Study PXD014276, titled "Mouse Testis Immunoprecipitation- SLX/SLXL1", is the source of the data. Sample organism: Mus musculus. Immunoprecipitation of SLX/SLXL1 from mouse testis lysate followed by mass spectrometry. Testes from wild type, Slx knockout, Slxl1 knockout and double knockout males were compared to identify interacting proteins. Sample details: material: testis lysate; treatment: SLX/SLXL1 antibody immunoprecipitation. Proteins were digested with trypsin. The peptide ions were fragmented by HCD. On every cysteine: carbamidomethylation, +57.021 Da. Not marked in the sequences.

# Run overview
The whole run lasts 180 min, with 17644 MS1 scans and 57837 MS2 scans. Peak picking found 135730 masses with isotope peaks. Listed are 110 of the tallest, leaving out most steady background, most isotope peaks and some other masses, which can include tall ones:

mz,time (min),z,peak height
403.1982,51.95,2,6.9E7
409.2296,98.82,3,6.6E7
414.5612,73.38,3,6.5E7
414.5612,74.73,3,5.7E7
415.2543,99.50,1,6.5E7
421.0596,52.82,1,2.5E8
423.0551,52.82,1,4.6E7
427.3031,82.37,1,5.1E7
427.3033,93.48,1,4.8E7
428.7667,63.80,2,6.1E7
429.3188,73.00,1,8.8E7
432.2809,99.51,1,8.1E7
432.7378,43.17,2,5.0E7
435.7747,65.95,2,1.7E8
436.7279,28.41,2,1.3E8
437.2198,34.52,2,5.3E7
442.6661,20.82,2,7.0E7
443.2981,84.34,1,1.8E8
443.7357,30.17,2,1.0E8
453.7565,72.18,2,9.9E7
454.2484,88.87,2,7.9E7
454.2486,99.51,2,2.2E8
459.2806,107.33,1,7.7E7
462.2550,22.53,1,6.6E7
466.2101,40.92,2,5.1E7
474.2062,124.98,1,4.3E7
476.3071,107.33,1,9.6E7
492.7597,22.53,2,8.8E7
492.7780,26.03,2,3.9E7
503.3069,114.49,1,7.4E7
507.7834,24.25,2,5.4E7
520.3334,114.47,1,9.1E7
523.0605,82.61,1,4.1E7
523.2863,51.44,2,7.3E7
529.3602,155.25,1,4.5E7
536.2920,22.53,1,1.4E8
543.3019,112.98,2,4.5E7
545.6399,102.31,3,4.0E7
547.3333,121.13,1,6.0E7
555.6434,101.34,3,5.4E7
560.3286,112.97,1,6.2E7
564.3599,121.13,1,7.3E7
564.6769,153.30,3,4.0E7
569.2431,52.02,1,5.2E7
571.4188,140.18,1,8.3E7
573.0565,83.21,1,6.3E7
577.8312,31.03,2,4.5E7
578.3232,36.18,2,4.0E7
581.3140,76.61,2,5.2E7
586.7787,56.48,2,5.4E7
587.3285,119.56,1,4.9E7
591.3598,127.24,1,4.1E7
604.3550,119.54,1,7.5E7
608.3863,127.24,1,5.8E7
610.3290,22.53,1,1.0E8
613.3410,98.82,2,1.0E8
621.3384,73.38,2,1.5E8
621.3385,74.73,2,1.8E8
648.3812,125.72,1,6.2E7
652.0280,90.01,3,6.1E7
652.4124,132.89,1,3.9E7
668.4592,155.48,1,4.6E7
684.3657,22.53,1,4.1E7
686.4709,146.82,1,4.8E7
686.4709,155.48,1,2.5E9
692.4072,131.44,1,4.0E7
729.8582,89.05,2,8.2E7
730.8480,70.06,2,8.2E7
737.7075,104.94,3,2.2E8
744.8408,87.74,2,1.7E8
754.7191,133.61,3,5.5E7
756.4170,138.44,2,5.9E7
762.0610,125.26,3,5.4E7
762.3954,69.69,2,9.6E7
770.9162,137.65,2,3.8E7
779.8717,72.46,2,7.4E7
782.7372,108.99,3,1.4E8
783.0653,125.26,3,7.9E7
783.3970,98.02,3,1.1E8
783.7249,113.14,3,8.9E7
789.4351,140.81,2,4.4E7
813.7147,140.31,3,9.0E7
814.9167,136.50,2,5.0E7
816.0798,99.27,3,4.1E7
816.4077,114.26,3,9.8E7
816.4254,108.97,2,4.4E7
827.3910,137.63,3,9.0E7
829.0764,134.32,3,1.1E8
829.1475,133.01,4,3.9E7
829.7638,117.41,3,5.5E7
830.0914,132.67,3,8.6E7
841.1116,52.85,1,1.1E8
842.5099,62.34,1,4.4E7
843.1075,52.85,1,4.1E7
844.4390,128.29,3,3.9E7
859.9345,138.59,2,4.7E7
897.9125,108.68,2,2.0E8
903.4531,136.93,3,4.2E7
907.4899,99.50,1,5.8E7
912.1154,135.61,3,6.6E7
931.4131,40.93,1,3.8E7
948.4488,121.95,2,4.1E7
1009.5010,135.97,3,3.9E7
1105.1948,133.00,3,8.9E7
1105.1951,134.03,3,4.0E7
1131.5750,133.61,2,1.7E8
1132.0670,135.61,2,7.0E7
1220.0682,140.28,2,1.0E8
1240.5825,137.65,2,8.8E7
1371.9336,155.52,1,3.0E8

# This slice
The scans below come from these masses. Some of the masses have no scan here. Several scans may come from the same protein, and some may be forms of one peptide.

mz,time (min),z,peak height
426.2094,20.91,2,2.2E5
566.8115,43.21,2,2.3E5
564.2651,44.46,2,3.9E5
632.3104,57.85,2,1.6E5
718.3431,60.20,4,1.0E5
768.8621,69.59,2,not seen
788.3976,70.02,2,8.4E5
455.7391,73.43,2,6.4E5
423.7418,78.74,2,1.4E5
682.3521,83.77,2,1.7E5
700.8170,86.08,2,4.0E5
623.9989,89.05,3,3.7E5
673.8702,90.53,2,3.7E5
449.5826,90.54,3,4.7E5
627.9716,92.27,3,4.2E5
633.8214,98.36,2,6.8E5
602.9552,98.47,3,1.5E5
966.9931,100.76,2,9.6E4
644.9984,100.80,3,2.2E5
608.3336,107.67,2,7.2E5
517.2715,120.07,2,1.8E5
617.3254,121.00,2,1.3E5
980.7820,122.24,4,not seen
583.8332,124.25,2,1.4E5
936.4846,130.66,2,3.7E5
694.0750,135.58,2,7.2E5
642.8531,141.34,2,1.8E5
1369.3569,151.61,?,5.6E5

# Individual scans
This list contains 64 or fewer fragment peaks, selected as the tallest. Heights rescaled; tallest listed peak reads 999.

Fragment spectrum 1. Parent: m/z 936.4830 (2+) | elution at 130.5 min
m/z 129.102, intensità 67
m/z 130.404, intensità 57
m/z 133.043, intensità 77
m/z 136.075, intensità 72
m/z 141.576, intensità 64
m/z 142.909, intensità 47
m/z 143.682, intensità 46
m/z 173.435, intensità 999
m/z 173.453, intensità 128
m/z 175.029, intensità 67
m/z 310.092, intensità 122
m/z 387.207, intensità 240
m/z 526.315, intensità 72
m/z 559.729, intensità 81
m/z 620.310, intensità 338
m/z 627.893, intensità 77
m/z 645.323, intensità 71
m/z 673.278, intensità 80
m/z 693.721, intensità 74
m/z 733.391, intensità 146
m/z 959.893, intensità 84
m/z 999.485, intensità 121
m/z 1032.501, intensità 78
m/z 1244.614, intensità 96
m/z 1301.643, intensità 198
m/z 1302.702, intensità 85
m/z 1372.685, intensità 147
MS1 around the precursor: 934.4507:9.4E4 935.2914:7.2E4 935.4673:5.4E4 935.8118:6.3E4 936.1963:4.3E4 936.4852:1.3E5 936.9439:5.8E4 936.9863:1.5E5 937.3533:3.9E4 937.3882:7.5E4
Fragment assignments: 620.310 is y6, 733.391 is y7, 1244.614 is y12, 1301.643 is y13, 1372.685 is y14, 387.207 is b3, 129.102 is y1-18, 133.043 is C(cam) immonium
Proposed sequence: LLCLAGGPELDLPSSAMK
Est. probability: 90%
From: Serine/threonine-protein kinase Nek2 (Nek2, O35942)

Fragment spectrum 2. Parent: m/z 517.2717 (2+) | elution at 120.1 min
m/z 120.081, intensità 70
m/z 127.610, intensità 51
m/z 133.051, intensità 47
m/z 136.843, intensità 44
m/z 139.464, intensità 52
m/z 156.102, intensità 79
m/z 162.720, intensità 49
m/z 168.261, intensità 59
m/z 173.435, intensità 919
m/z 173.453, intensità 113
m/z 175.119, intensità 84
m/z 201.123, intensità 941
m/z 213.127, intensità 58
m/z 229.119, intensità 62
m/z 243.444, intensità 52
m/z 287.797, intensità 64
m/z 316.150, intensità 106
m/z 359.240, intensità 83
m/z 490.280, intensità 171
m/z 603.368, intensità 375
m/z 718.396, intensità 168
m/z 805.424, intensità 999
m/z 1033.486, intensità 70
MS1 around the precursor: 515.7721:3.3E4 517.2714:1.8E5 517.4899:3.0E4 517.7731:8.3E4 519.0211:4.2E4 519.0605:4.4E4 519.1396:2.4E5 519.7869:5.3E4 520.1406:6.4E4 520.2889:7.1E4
Fragment assignments: 175.119 is y1, 359.240 is y3, 490.280 is y4, 603.368 is y5, 718.396 is y6, 805.424 is y7, 229.119 is b2, 316.150 is b3, 201.123 is a2
Proposed sequence: DISDLMLAR
Est. probability: 99%
From: Rho guanine nucleotide exchange factor 11 (Arhgef11, Q68FM7)

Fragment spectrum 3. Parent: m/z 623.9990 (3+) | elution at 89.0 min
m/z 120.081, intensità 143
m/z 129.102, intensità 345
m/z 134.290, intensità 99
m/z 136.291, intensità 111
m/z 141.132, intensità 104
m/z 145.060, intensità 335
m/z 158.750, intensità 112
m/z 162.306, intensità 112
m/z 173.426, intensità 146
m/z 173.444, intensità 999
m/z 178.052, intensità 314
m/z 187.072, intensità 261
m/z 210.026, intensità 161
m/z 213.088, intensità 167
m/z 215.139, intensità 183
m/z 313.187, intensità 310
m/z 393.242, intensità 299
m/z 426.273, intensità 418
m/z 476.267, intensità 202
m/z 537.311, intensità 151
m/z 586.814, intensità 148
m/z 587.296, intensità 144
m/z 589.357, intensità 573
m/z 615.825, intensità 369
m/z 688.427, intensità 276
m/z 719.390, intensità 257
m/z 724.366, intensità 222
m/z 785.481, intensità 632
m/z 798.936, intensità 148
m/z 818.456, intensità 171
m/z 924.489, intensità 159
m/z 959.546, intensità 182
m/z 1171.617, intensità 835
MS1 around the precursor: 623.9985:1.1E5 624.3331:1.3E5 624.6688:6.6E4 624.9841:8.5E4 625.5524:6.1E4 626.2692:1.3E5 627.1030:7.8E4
Fragment assignments: 476.267 is y4, 589.357 is y5, 688.427 is y6, 785.481 is y7, 393.242 is y7^2, 959.546 is y9, 1171.617 is y11, 798.936 is y15^2, 145.060 is b2, 129.102 is y1-18, 313.187 is internal PSK, 426.273 is internal PSKL
Proposed sequence: SGEPSKLPDSSPVLSELK
Est. probability: 90%
From: Serine/threonine-protein kinase Nek2 (Nek2, O35942)

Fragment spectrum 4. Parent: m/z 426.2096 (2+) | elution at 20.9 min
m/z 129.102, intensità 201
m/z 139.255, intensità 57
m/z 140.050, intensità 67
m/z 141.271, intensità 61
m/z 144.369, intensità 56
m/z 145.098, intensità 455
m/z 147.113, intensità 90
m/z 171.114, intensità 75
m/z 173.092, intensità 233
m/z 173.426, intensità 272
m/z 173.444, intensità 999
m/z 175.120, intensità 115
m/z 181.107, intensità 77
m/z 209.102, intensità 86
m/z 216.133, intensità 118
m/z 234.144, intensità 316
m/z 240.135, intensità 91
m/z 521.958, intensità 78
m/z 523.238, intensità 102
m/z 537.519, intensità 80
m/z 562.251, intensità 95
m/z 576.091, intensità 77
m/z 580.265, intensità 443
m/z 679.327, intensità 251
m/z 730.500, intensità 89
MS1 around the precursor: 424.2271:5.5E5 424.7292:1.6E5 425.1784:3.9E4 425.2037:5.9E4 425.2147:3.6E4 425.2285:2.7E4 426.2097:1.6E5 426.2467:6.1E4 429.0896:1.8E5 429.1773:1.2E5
Fragment assignments: 147.113 is y1, 234.144 is y2, 523.238 is y5, 580.265 is y6, 679.327 is y7, 173.092 is b2, 129.102 is y1-18, 216.133 is y2-18, 562.251 is y6-18, 145.098 is a2, 171.114 is internal AV
Proposed sequence: TAVGSSDSK
Est. probability: 99%
From: Rho guanine nucleotide exchange factor 11 (Arhgef11, Q68FM7)

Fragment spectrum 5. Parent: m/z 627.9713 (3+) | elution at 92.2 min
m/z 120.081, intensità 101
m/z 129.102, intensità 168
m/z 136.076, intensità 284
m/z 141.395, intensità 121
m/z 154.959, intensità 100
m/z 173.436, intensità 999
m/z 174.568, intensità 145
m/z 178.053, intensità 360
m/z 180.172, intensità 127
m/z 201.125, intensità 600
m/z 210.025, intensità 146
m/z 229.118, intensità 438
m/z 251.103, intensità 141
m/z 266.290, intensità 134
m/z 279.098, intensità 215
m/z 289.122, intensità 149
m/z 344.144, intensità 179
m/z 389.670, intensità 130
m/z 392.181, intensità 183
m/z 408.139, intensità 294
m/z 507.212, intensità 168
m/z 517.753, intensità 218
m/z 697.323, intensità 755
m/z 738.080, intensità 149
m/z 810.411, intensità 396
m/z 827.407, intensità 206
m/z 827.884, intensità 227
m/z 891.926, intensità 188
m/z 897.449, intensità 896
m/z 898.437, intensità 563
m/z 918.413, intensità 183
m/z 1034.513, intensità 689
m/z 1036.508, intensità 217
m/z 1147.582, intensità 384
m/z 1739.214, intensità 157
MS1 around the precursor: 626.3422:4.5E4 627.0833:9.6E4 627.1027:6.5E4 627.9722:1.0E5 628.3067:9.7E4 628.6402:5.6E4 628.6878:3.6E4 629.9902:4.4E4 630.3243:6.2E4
Fragment assignments: 697.323 is y7, 810.411 is y8, 897.449 is y9, 1034.513 is y10, 517.753 is y10^2, 1147.582 is y11, 827.407 is y15^2, 891.926 is y16^2, 229.118 is b2, 344.144 is b3, 507.212 is b4, 201.125 is a2, 251.103 is internal SY, 279.098 is internal DY, 392.181 is internal YEV, 408.139 is internal EDY, 136.076 is Y immonium
Proposed sequence: VEDYEVLHSIGTGSYGR
Est. probability: 99%
From: Serine/threonine-protein kinase Nek2 (Nek2, O35942)

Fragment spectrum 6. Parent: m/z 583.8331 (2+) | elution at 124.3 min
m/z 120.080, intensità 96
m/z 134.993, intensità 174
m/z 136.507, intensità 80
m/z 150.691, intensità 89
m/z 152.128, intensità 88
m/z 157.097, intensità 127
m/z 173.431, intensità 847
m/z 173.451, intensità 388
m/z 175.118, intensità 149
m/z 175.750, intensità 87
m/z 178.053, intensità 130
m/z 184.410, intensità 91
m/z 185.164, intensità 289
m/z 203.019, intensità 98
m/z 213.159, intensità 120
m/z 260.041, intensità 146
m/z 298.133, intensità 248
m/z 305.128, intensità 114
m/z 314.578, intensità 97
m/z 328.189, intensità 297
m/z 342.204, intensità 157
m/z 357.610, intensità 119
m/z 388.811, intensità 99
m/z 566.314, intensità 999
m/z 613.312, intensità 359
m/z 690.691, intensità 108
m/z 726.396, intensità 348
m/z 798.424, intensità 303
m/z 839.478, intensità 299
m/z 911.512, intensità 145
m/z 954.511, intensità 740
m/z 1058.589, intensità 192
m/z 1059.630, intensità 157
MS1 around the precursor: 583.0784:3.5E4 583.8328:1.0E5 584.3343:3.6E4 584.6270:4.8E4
Fragment assignments: 175.118 is y1, 613.312 is y4, 726.396 is y5, 839.478 is y6, 954.511 is y7, 213.159 is b2, 328.189 is b3, 185.164 is a2, 342.204 is internal LDL, 120.080 is F immonium
Proposed sequence: VLDLIFYQR
Est. probability: 99%
From: Rho guanine nucleotide exchange factor 11 (Arhgef11, Q68FM7)

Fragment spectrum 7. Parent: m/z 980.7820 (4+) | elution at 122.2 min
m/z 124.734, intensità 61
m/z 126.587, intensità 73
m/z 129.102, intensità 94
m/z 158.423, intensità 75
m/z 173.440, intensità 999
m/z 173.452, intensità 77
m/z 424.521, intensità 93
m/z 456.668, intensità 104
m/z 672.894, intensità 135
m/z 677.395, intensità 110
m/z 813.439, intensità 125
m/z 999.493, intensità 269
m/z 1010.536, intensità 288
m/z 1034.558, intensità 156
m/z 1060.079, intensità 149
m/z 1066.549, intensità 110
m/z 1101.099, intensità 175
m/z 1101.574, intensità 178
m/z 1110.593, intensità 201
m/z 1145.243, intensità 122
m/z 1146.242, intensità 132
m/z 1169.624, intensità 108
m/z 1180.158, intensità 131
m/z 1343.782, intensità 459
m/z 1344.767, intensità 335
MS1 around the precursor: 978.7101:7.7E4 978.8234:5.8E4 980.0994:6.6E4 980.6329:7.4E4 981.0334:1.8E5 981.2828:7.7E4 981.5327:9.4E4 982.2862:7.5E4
Fragment assignments: 677.395 is y6, 1034.558 is y9, 1343.782 is y12, 1101.099 is y21^2, 813.439 is b8, 129.102 is y1-18, 1101.574 is b21-17^2
Proposed sequence: ITSKPQGTNQIQKPTPSPDVTIGTSPVLDEIQFAALK
Est. probability: 60%
From: SURP and G-patch domain-containing protein 2 (Sugp2, Q8CH09), if the peptide is right

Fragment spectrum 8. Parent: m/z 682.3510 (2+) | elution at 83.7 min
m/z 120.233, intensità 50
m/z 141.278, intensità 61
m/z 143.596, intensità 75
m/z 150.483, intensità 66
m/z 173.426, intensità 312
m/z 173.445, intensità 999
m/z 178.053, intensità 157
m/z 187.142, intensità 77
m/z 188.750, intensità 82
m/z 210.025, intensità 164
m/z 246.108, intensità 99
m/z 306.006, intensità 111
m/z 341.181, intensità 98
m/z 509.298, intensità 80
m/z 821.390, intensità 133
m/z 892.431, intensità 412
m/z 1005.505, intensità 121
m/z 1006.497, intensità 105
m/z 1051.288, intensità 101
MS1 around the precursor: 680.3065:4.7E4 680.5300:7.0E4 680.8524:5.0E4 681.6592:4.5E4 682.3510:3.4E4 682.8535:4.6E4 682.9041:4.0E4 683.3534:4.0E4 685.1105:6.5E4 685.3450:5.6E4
Fragment assignments: 821.390 is y7, 892.431 is y8, 1005.505 is y9, 246.108 is b3, 341.181 is b4-18
Proposed sequence: SGTLLADSEEITK
Est. probability: 90%
From: Fascin-3 (Fscn3, Q9QXW4)

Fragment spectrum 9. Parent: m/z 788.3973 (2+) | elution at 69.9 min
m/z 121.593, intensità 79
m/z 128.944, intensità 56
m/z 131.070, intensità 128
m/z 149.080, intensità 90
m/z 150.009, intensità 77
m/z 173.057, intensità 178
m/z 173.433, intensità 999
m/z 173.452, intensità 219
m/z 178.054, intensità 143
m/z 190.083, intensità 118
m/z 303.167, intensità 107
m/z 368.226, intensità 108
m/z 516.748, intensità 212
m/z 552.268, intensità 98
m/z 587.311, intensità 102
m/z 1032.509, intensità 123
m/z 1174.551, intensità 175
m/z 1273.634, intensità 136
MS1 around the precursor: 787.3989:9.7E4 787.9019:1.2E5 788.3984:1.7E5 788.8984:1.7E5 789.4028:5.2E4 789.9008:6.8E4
Fragment assignments: 190.083 is y2, 303.167 is y3, 587.311 is b5, 516.748 is b9^2, 552.268 is b10^2, 1174.551 is b11, 1273.634 is b12, 173.057 is y2-17
Proposed sequence: TLKEDSTQEAAVLNG
Est. probability: 90%
From: RNA-binding protein FXR1 (Fxr1, Q61584)

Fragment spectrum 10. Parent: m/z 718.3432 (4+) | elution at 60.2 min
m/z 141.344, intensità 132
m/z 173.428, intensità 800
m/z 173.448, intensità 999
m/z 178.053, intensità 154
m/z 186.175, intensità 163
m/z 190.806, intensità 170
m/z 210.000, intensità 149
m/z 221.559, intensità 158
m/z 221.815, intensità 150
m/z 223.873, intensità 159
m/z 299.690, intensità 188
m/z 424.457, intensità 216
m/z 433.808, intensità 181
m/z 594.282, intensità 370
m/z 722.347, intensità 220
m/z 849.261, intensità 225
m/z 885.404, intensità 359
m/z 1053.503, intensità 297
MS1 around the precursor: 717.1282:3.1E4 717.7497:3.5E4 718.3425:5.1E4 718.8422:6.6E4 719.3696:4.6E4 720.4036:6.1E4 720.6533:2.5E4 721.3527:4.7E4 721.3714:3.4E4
Fragment assignments: 594.282 is y6, 722.347 is y7, 885.404 is y8, 1053.503 is y10
Proposed sequence: HPGDAPVLNHPSPPGSQEPAYQGSTSSR
Est. probability: 60%
From: Rho guanine nucleotide exchange factor 11 (Arhgef11, Q68FM7), if the peptide is right

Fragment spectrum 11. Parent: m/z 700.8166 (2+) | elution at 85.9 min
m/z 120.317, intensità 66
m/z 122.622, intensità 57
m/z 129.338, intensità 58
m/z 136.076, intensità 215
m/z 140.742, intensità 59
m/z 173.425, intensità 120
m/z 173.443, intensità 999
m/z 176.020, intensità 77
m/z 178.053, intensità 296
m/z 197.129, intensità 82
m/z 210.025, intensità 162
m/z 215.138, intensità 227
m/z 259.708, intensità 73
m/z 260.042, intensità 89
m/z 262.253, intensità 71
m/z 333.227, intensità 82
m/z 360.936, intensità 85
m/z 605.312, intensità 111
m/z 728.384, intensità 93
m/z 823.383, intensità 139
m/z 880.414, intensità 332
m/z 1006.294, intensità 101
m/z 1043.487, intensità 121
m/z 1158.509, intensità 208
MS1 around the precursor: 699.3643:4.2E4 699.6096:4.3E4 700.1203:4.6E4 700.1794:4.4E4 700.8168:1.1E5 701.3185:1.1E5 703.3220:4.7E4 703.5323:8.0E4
Fragment assignments: 605.312 is y5, 823.383 is y7, 880.414 is y8, 1043.487 is y9, 1158.509 is y10, 215.138 is a2, 136.076 is Y immonium
Proposed sequence: ELDYGSMTEVEK
Est. probability: 90%
From: Serine/threonine-protein kinase Nek2 (Nek2, O35942)

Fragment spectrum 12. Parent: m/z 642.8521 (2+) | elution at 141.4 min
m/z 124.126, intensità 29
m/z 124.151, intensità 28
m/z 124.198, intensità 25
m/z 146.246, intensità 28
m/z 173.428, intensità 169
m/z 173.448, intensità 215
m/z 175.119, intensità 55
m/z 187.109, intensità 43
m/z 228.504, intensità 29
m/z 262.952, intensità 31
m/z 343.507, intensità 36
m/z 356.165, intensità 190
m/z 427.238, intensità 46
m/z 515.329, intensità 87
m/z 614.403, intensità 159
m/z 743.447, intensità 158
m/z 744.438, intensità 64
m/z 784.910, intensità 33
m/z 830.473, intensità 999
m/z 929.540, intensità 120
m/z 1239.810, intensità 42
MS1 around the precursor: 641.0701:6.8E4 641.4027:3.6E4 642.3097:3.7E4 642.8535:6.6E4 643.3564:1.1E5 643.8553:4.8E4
Fragment assignments: 175.119 is y1, 515.329 is y4, 614.403 is y5, 743.447 is y6, 830.473 is y7, 929.540 is y8, 356.165 is b3, 187.109 is internal VS
Proposed sequence: (pyro)-QMLVSEVNLLR
Est. probability: 99%
From: Serine/threonine-protein kinase Nek2 (Nek2, O35942)

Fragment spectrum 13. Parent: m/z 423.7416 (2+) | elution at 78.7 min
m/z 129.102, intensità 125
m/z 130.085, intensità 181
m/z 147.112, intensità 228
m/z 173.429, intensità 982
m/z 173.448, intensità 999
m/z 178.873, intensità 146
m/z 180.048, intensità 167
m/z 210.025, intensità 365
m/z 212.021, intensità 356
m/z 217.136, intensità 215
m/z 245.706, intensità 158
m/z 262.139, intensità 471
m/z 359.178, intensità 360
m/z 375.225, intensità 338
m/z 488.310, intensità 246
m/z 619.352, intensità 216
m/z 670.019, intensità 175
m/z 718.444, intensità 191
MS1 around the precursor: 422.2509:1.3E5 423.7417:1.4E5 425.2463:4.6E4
Fragment assignments: 147.112 is y1, 262.139 is y2, 375.225 is y3, 488.310 is y4, 619.352 is y5, 359.178 is b3, 129.102 is y1-18, 130.085 is y1-17
Proposed sequence: LNMLLDK
Est. probability: 99%
From: SURP and G-patch domain-containing protein 2 (Sugp2, Q8CH09) (or a close relative)

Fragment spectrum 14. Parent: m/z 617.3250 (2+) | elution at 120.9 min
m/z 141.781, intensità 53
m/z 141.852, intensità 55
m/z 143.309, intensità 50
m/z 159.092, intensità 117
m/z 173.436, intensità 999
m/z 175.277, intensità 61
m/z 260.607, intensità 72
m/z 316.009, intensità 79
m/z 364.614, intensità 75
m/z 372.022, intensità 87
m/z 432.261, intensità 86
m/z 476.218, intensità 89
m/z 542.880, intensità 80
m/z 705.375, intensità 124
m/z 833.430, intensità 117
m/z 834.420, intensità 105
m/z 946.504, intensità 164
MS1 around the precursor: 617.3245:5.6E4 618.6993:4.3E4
Fragment assignments: 432.261 is y4, 705.375 is y6, 833.430 is y7, 946.504 is y8, 159.092 is W immonium
Proposed sequence: WTLQCIISGR
Est. probability: 90%
From: Fascin-3 (Fscn3, Q9QXW4)

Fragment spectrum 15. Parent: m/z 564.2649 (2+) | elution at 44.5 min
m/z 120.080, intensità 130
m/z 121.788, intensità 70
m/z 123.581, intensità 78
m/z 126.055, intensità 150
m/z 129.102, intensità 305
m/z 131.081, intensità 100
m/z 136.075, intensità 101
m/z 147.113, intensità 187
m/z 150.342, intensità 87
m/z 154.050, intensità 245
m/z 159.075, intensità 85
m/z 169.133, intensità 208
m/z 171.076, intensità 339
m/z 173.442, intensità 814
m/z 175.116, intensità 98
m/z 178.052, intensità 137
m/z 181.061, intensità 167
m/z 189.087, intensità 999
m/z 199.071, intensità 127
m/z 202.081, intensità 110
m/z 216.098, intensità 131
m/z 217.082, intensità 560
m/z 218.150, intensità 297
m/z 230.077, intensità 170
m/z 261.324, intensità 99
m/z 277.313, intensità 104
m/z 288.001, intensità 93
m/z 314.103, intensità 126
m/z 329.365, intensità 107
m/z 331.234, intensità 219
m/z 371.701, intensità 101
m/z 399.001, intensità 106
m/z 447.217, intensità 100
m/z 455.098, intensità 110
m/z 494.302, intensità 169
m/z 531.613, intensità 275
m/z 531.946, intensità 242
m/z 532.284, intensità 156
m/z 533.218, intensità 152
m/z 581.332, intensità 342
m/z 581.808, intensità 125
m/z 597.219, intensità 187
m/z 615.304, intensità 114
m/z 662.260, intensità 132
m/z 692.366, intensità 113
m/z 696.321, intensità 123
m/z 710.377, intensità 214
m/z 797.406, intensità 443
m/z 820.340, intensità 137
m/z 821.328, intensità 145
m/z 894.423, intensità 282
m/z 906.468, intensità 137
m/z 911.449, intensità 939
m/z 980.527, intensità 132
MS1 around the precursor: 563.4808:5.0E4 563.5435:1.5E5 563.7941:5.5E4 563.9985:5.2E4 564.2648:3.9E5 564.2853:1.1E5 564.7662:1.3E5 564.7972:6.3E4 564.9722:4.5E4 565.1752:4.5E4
Fragment assignments: 147.113 is y1, 218.150 is y2, 331.234 is y3, 494.302 is y4, 581.332 is y5, 710.377 is y6, 797.406 is y7, 911.449 is y8, 217.082 is b2, 129.102 is y1-18, 692.366 is y6-18, 894.423 is y8-17, 199.071 is b2-18, 314.103 is b3-17, 189.087 is a2, 202.081 is internal NS, 136.075 is Y immonium
Proposed sequence: SENSESYLAK
Est. probability: 99%
From: Serine/threonine-protein kinase Nek2 (Nek2, O35942)

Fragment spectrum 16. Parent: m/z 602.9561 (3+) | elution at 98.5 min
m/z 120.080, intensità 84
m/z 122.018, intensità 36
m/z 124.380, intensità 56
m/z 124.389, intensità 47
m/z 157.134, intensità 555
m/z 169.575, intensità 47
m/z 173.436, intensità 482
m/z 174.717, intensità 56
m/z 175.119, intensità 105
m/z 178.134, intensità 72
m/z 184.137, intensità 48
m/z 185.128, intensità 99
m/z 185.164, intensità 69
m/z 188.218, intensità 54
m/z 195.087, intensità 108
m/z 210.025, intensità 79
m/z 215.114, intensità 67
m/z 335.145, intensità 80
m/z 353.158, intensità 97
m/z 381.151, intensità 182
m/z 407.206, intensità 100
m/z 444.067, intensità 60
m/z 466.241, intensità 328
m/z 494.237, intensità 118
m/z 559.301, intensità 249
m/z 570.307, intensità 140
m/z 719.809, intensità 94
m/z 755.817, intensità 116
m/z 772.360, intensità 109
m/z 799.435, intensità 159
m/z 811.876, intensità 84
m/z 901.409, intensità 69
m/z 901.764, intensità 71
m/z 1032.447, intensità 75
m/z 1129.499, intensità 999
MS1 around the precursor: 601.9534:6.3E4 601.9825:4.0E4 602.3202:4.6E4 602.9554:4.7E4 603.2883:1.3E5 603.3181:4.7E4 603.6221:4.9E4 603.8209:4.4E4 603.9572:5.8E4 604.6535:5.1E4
Fragment assignments: 175.119 is y1, 570.307 is y4, 772.360 is y6, 901.409 is y7, 1032.447 is y8, 1129.499 is y9, 719.809 is y12^2, 811.876 is y14^2, 185.128 is b2, 157.134 is a2, 195.087 is internal GH, 381.151 is internal ADGH, 120.080 is F immonium
Proposed sequence: AIIADGHPMESDTFFR
Est. probability: 99%
From: Fascin-3 (Fscn3, Q9QXW4)

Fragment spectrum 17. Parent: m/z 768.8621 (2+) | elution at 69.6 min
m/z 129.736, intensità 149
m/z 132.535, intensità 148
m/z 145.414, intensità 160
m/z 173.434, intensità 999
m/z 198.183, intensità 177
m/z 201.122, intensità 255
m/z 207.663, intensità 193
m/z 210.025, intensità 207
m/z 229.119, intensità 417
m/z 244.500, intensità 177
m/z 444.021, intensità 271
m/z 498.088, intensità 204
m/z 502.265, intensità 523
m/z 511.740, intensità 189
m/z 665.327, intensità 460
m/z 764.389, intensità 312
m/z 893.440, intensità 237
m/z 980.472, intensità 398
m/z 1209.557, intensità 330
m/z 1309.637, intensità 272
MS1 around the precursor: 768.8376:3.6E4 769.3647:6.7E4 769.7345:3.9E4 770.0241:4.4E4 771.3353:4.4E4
Fragment assignments: 502.265 is y4, 665.327 is y5, 764.389 is y6, 893.440 is y7, 980.472 is y8, 1209.557 is y10, 229.119 is b2, 201.122 is a2
Proposed sequence: VEVNDSEVYPTER
Est. probability: 99%
From: Rho guanine nucleotide exchange factor 11 (Arhgef11, Q68FM7)

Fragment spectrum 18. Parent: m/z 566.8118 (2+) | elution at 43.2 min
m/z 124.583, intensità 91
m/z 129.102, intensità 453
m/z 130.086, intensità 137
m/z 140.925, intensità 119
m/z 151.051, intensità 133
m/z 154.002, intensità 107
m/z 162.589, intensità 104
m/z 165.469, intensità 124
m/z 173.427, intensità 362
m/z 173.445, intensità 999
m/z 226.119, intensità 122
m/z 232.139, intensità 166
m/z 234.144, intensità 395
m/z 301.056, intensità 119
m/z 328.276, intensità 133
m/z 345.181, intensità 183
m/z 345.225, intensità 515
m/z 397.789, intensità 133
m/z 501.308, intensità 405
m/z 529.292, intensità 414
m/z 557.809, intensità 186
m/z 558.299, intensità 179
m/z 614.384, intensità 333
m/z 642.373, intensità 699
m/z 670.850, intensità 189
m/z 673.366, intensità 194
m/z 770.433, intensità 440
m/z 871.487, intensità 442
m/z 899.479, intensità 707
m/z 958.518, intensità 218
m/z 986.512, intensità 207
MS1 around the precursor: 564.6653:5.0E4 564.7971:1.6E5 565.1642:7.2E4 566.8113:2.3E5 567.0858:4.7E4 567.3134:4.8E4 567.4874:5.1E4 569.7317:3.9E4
Fragment assignments: 234.144 is y2, 529.292 is b4, 642.373 is b5, 770.433 is b6, 899.479 is b7, 986.512 is b8, 129.102 is y1-18, 130.086 is y1-17, 345.181 is y3-18, 614.384 is a5, 871.487 is a7, 958.518 is a8, 557.809 is prec-18^2, 558.299 is prec-17^2
Proposed sequence: RVCLIQESK
Est. probability: 99%
From: SURP and G-patch domain-containing protein 2 (Sugp2, Q8CH09)

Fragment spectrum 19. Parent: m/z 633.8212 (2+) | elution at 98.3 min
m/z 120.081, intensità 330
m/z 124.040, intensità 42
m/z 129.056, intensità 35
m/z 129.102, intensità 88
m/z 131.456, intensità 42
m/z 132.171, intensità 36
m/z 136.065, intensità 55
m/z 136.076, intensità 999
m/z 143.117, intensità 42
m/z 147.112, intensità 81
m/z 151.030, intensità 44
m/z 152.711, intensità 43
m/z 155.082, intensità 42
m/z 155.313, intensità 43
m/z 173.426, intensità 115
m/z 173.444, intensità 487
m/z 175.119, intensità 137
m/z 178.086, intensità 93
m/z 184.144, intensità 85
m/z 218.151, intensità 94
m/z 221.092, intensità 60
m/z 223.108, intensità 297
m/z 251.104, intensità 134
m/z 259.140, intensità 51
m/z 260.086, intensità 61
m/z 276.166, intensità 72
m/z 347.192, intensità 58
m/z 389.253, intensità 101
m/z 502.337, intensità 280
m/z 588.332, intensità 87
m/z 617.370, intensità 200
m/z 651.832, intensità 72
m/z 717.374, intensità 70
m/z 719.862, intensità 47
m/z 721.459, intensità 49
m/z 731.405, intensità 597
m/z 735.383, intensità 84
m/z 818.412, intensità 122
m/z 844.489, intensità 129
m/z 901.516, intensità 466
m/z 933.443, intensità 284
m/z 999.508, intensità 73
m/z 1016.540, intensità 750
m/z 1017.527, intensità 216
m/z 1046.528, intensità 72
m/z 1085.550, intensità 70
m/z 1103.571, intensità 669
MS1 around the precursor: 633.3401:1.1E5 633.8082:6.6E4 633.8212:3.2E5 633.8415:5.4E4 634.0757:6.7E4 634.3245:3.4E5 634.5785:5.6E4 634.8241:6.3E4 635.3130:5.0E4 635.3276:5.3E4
Fragment assignments: 175.119 is y1, 276.166 is y2, 389.253 is y3, 502.337 is y4, 617.370 is y5, 731.405 is y6, 844.489 is y7, 901.516 is y8, 1016.540 is y9, 1103.571 is y10, 251.104 is b2, 259.140 is y2-17, 999.508 is y9-17, 1085.550 is y10-18, 223.108 is a2, 260.086 is internal SDG, 136.076 is Y immonium
Proposed sequence: YSDGLNDLITR
Est. probability: 99%
From: Serine/threonine-protein kinase Nek2 (Nek2, O35942)

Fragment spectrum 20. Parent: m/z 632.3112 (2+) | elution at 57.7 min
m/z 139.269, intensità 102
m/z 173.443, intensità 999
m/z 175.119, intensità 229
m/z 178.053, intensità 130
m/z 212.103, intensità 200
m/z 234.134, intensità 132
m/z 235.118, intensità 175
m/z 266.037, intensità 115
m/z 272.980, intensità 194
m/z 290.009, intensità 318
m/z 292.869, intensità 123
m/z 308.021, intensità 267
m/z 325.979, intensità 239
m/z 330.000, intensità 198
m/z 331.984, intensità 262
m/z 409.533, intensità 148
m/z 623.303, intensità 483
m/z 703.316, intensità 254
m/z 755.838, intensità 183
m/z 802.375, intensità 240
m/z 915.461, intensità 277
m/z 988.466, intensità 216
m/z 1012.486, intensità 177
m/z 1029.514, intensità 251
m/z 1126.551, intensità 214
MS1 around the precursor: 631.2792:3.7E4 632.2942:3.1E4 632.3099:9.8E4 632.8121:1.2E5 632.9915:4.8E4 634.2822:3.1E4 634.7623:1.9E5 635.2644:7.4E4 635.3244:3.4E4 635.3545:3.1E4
Fragment assignments: 175.119 is y1, 703.316 is y5, 802.375 is y6, 915.461 is y7, 1029.514 is y8, 1126.551 is y9, 235.118 is b2, 1012.486 is y8-17, 623.303 is prec-18^2
Proposed sequence: HPNIVSYYDR
Est. probability: 99%
From: Serine/threonine-protein kinase Nek2 (Nek2, O35942)

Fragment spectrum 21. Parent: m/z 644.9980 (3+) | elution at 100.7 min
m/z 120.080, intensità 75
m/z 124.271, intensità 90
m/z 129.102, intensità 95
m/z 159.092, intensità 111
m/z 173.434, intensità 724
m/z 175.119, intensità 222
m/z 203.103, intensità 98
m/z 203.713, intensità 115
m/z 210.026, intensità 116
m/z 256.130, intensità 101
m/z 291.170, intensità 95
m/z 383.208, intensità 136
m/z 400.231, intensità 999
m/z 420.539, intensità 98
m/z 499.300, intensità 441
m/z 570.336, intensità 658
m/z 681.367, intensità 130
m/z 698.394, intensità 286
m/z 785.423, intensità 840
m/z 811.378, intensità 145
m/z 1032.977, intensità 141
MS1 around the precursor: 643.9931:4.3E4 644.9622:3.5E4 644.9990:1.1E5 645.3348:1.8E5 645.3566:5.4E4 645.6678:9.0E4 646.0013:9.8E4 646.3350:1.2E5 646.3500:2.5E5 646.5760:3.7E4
Fragment assignments: 175.119 is y1, 400.231 is y3, 499.300 is y4, 570.336 is y5, 698.394 is y6, 785.423 is y7, 203.103 is b2, 383.208 is y3-17, 681.367 is y6-17, 256.130 is b3-18, 159.092 is W immonium
Proposed sequence: TTAQTWASSTLSQAVPQR
Est. probability: 90%
From: SURP and G-patch domain-containing protein 2 (Sugp2, Q8CH09)

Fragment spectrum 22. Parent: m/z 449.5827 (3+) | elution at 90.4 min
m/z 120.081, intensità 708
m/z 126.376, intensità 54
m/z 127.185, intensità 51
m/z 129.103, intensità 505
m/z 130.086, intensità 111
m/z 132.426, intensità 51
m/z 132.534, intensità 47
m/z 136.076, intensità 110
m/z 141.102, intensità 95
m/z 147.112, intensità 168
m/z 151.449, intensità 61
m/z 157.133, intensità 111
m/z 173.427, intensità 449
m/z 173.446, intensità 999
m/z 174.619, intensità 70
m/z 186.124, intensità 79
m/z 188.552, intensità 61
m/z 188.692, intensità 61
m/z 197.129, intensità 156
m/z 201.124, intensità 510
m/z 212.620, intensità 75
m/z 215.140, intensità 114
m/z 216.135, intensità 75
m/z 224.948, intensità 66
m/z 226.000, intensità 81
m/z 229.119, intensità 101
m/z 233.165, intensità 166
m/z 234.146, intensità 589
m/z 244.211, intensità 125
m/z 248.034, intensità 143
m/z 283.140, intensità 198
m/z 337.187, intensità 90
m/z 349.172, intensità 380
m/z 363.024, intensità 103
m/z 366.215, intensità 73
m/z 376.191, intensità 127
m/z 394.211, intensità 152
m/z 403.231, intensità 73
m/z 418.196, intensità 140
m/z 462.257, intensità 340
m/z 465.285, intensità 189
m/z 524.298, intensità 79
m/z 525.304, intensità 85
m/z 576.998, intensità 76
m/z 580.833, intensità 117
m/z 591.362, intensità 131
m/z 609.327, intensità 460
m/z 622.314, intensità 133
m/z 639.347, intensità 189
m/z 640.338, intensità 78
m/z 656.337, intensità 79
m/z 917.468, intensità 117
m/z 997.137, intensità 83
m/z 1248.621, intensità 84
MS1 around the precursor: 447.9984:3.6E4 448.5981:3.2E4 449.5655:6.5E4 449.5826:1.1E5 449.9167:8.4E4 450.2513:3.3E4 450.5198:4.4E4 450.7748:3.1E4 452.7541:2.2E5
Fragment assignments: 147.112 is y1, 234.146 is y2, 349.172 is y3, 462.257 is y4, 609.327 is y5, 229.119 is b2, 525.304 is b5, 639.347 is b6, 129.103 is y1-18, 130.086 is y1-17, 216.135 is y2-18, 201.124 is a2, 283.140 is internal PAN, 120.081 is F immonium
Proposed sequence: DLKPANVFLDSK
Est. probability: 99%
From: Serine/threonine-protein kinase Nek2 (Nek2, O35942)

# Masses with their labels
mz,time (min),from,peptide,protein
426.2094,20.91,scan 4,TAVGSSDSK,Arhgef11
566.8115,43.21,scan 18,RVCLIQESK,Sugp2
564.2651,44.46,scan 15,SENSESYLAK,Nek2
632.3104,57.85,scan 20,HPNIVSYYDR,Nek2
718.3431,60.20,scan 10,HPGDAPVLNHPSPPGSQEPAYQGSTSSR (uncertain),"Arhgef11, if the peptide is right"
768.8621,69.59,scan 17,VEVNDSEVYPTER,Arhgef11
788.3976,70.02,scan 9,TLKEDSTQEAAVLNG,Fxr1
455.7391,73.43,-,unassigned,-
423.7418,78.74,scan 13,LNMLLDK,Sugp2 (or a close relative)
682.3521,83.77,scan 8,SGTLLADSEEITK,Fscn3
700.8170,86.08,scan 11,ELDYGSMTEVEK,Nek2
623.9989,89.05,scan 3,SGEPSKLPDSSPVLSELK,Nek2
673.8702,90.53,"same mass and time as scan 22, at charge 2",DLKPANVFLDSK,Nek2
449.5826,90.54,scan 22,DLKPANVFLDSK,Nek2
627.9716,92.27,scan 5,VEDYEVLHSIGTGSYGR,Nek2
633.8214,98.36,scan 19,YSDGLNDLITR,Nek2
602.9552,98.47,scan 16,AIIADGHPMESDTFFR,Fscn3
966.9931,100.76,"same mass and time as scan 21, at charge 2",TTAQTWASSTLSQAVPQR,Sugp2
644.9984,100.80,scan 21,TTAQTWASSTLSQAVPQR,Sugp2
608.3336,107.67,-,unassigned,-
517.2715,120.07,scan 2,DISDLMLAR,Arhgef11
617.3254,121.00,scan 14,WTLQCIISGR,Fscn3
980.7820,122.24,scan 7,ITSKPQGTNQIQKPTPSPDVTIGTSPVLDEIQFAALK (uncertain),"Sugp2, if the peptide is right"
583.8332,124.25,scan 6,VLDLIFYQR,Arhgef11
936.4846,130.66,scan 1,LLCLAGGPELDLPSSAMK,Nek2
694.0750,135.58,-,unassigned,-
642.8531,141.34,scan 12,(pyro)-QMLVSEVNLLR,Nek2
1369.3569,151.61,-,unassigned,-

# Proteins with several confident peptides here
- Scans 1, 3, 5, 11, 12, 15, 19, 20 and 22: 9 peptides of Serine/threonine-protein kinase Nek2 (Nek2, O35942). These scans cover residues 5-21, 38-60, 64-73, 141-152, 240-250, 290-307, 363-380 and 396-405 of its 443 residues.
- Scans 2, 4, 6 and 17: 4 peptides of Rho guanine nucleotide exchange factor 11 (Arhgef11, Q68FM7). These scans cover residues 785-793, 838-846, 1041-1049 and 1142-1154 of its 1552 residues. Scan 10 may belong here too.
- Scans 8, 14 and 16: 3 peptides of Fascin-3 (Fscn3, Q9QXW4). These scans cover residues 105-114, 325-340 and 480-492 of its 498 residues.
- Scans 13, 18 and 21: 3 peptides of SURP and G-patch domain-containing protein 2 (Sugp2, Q8CH09). These scans cover residues 393-399, 547-564 and 953-961 of its 1067 residues. 1 of the peptides could also come from a close relative. Scan 7 may belong here too.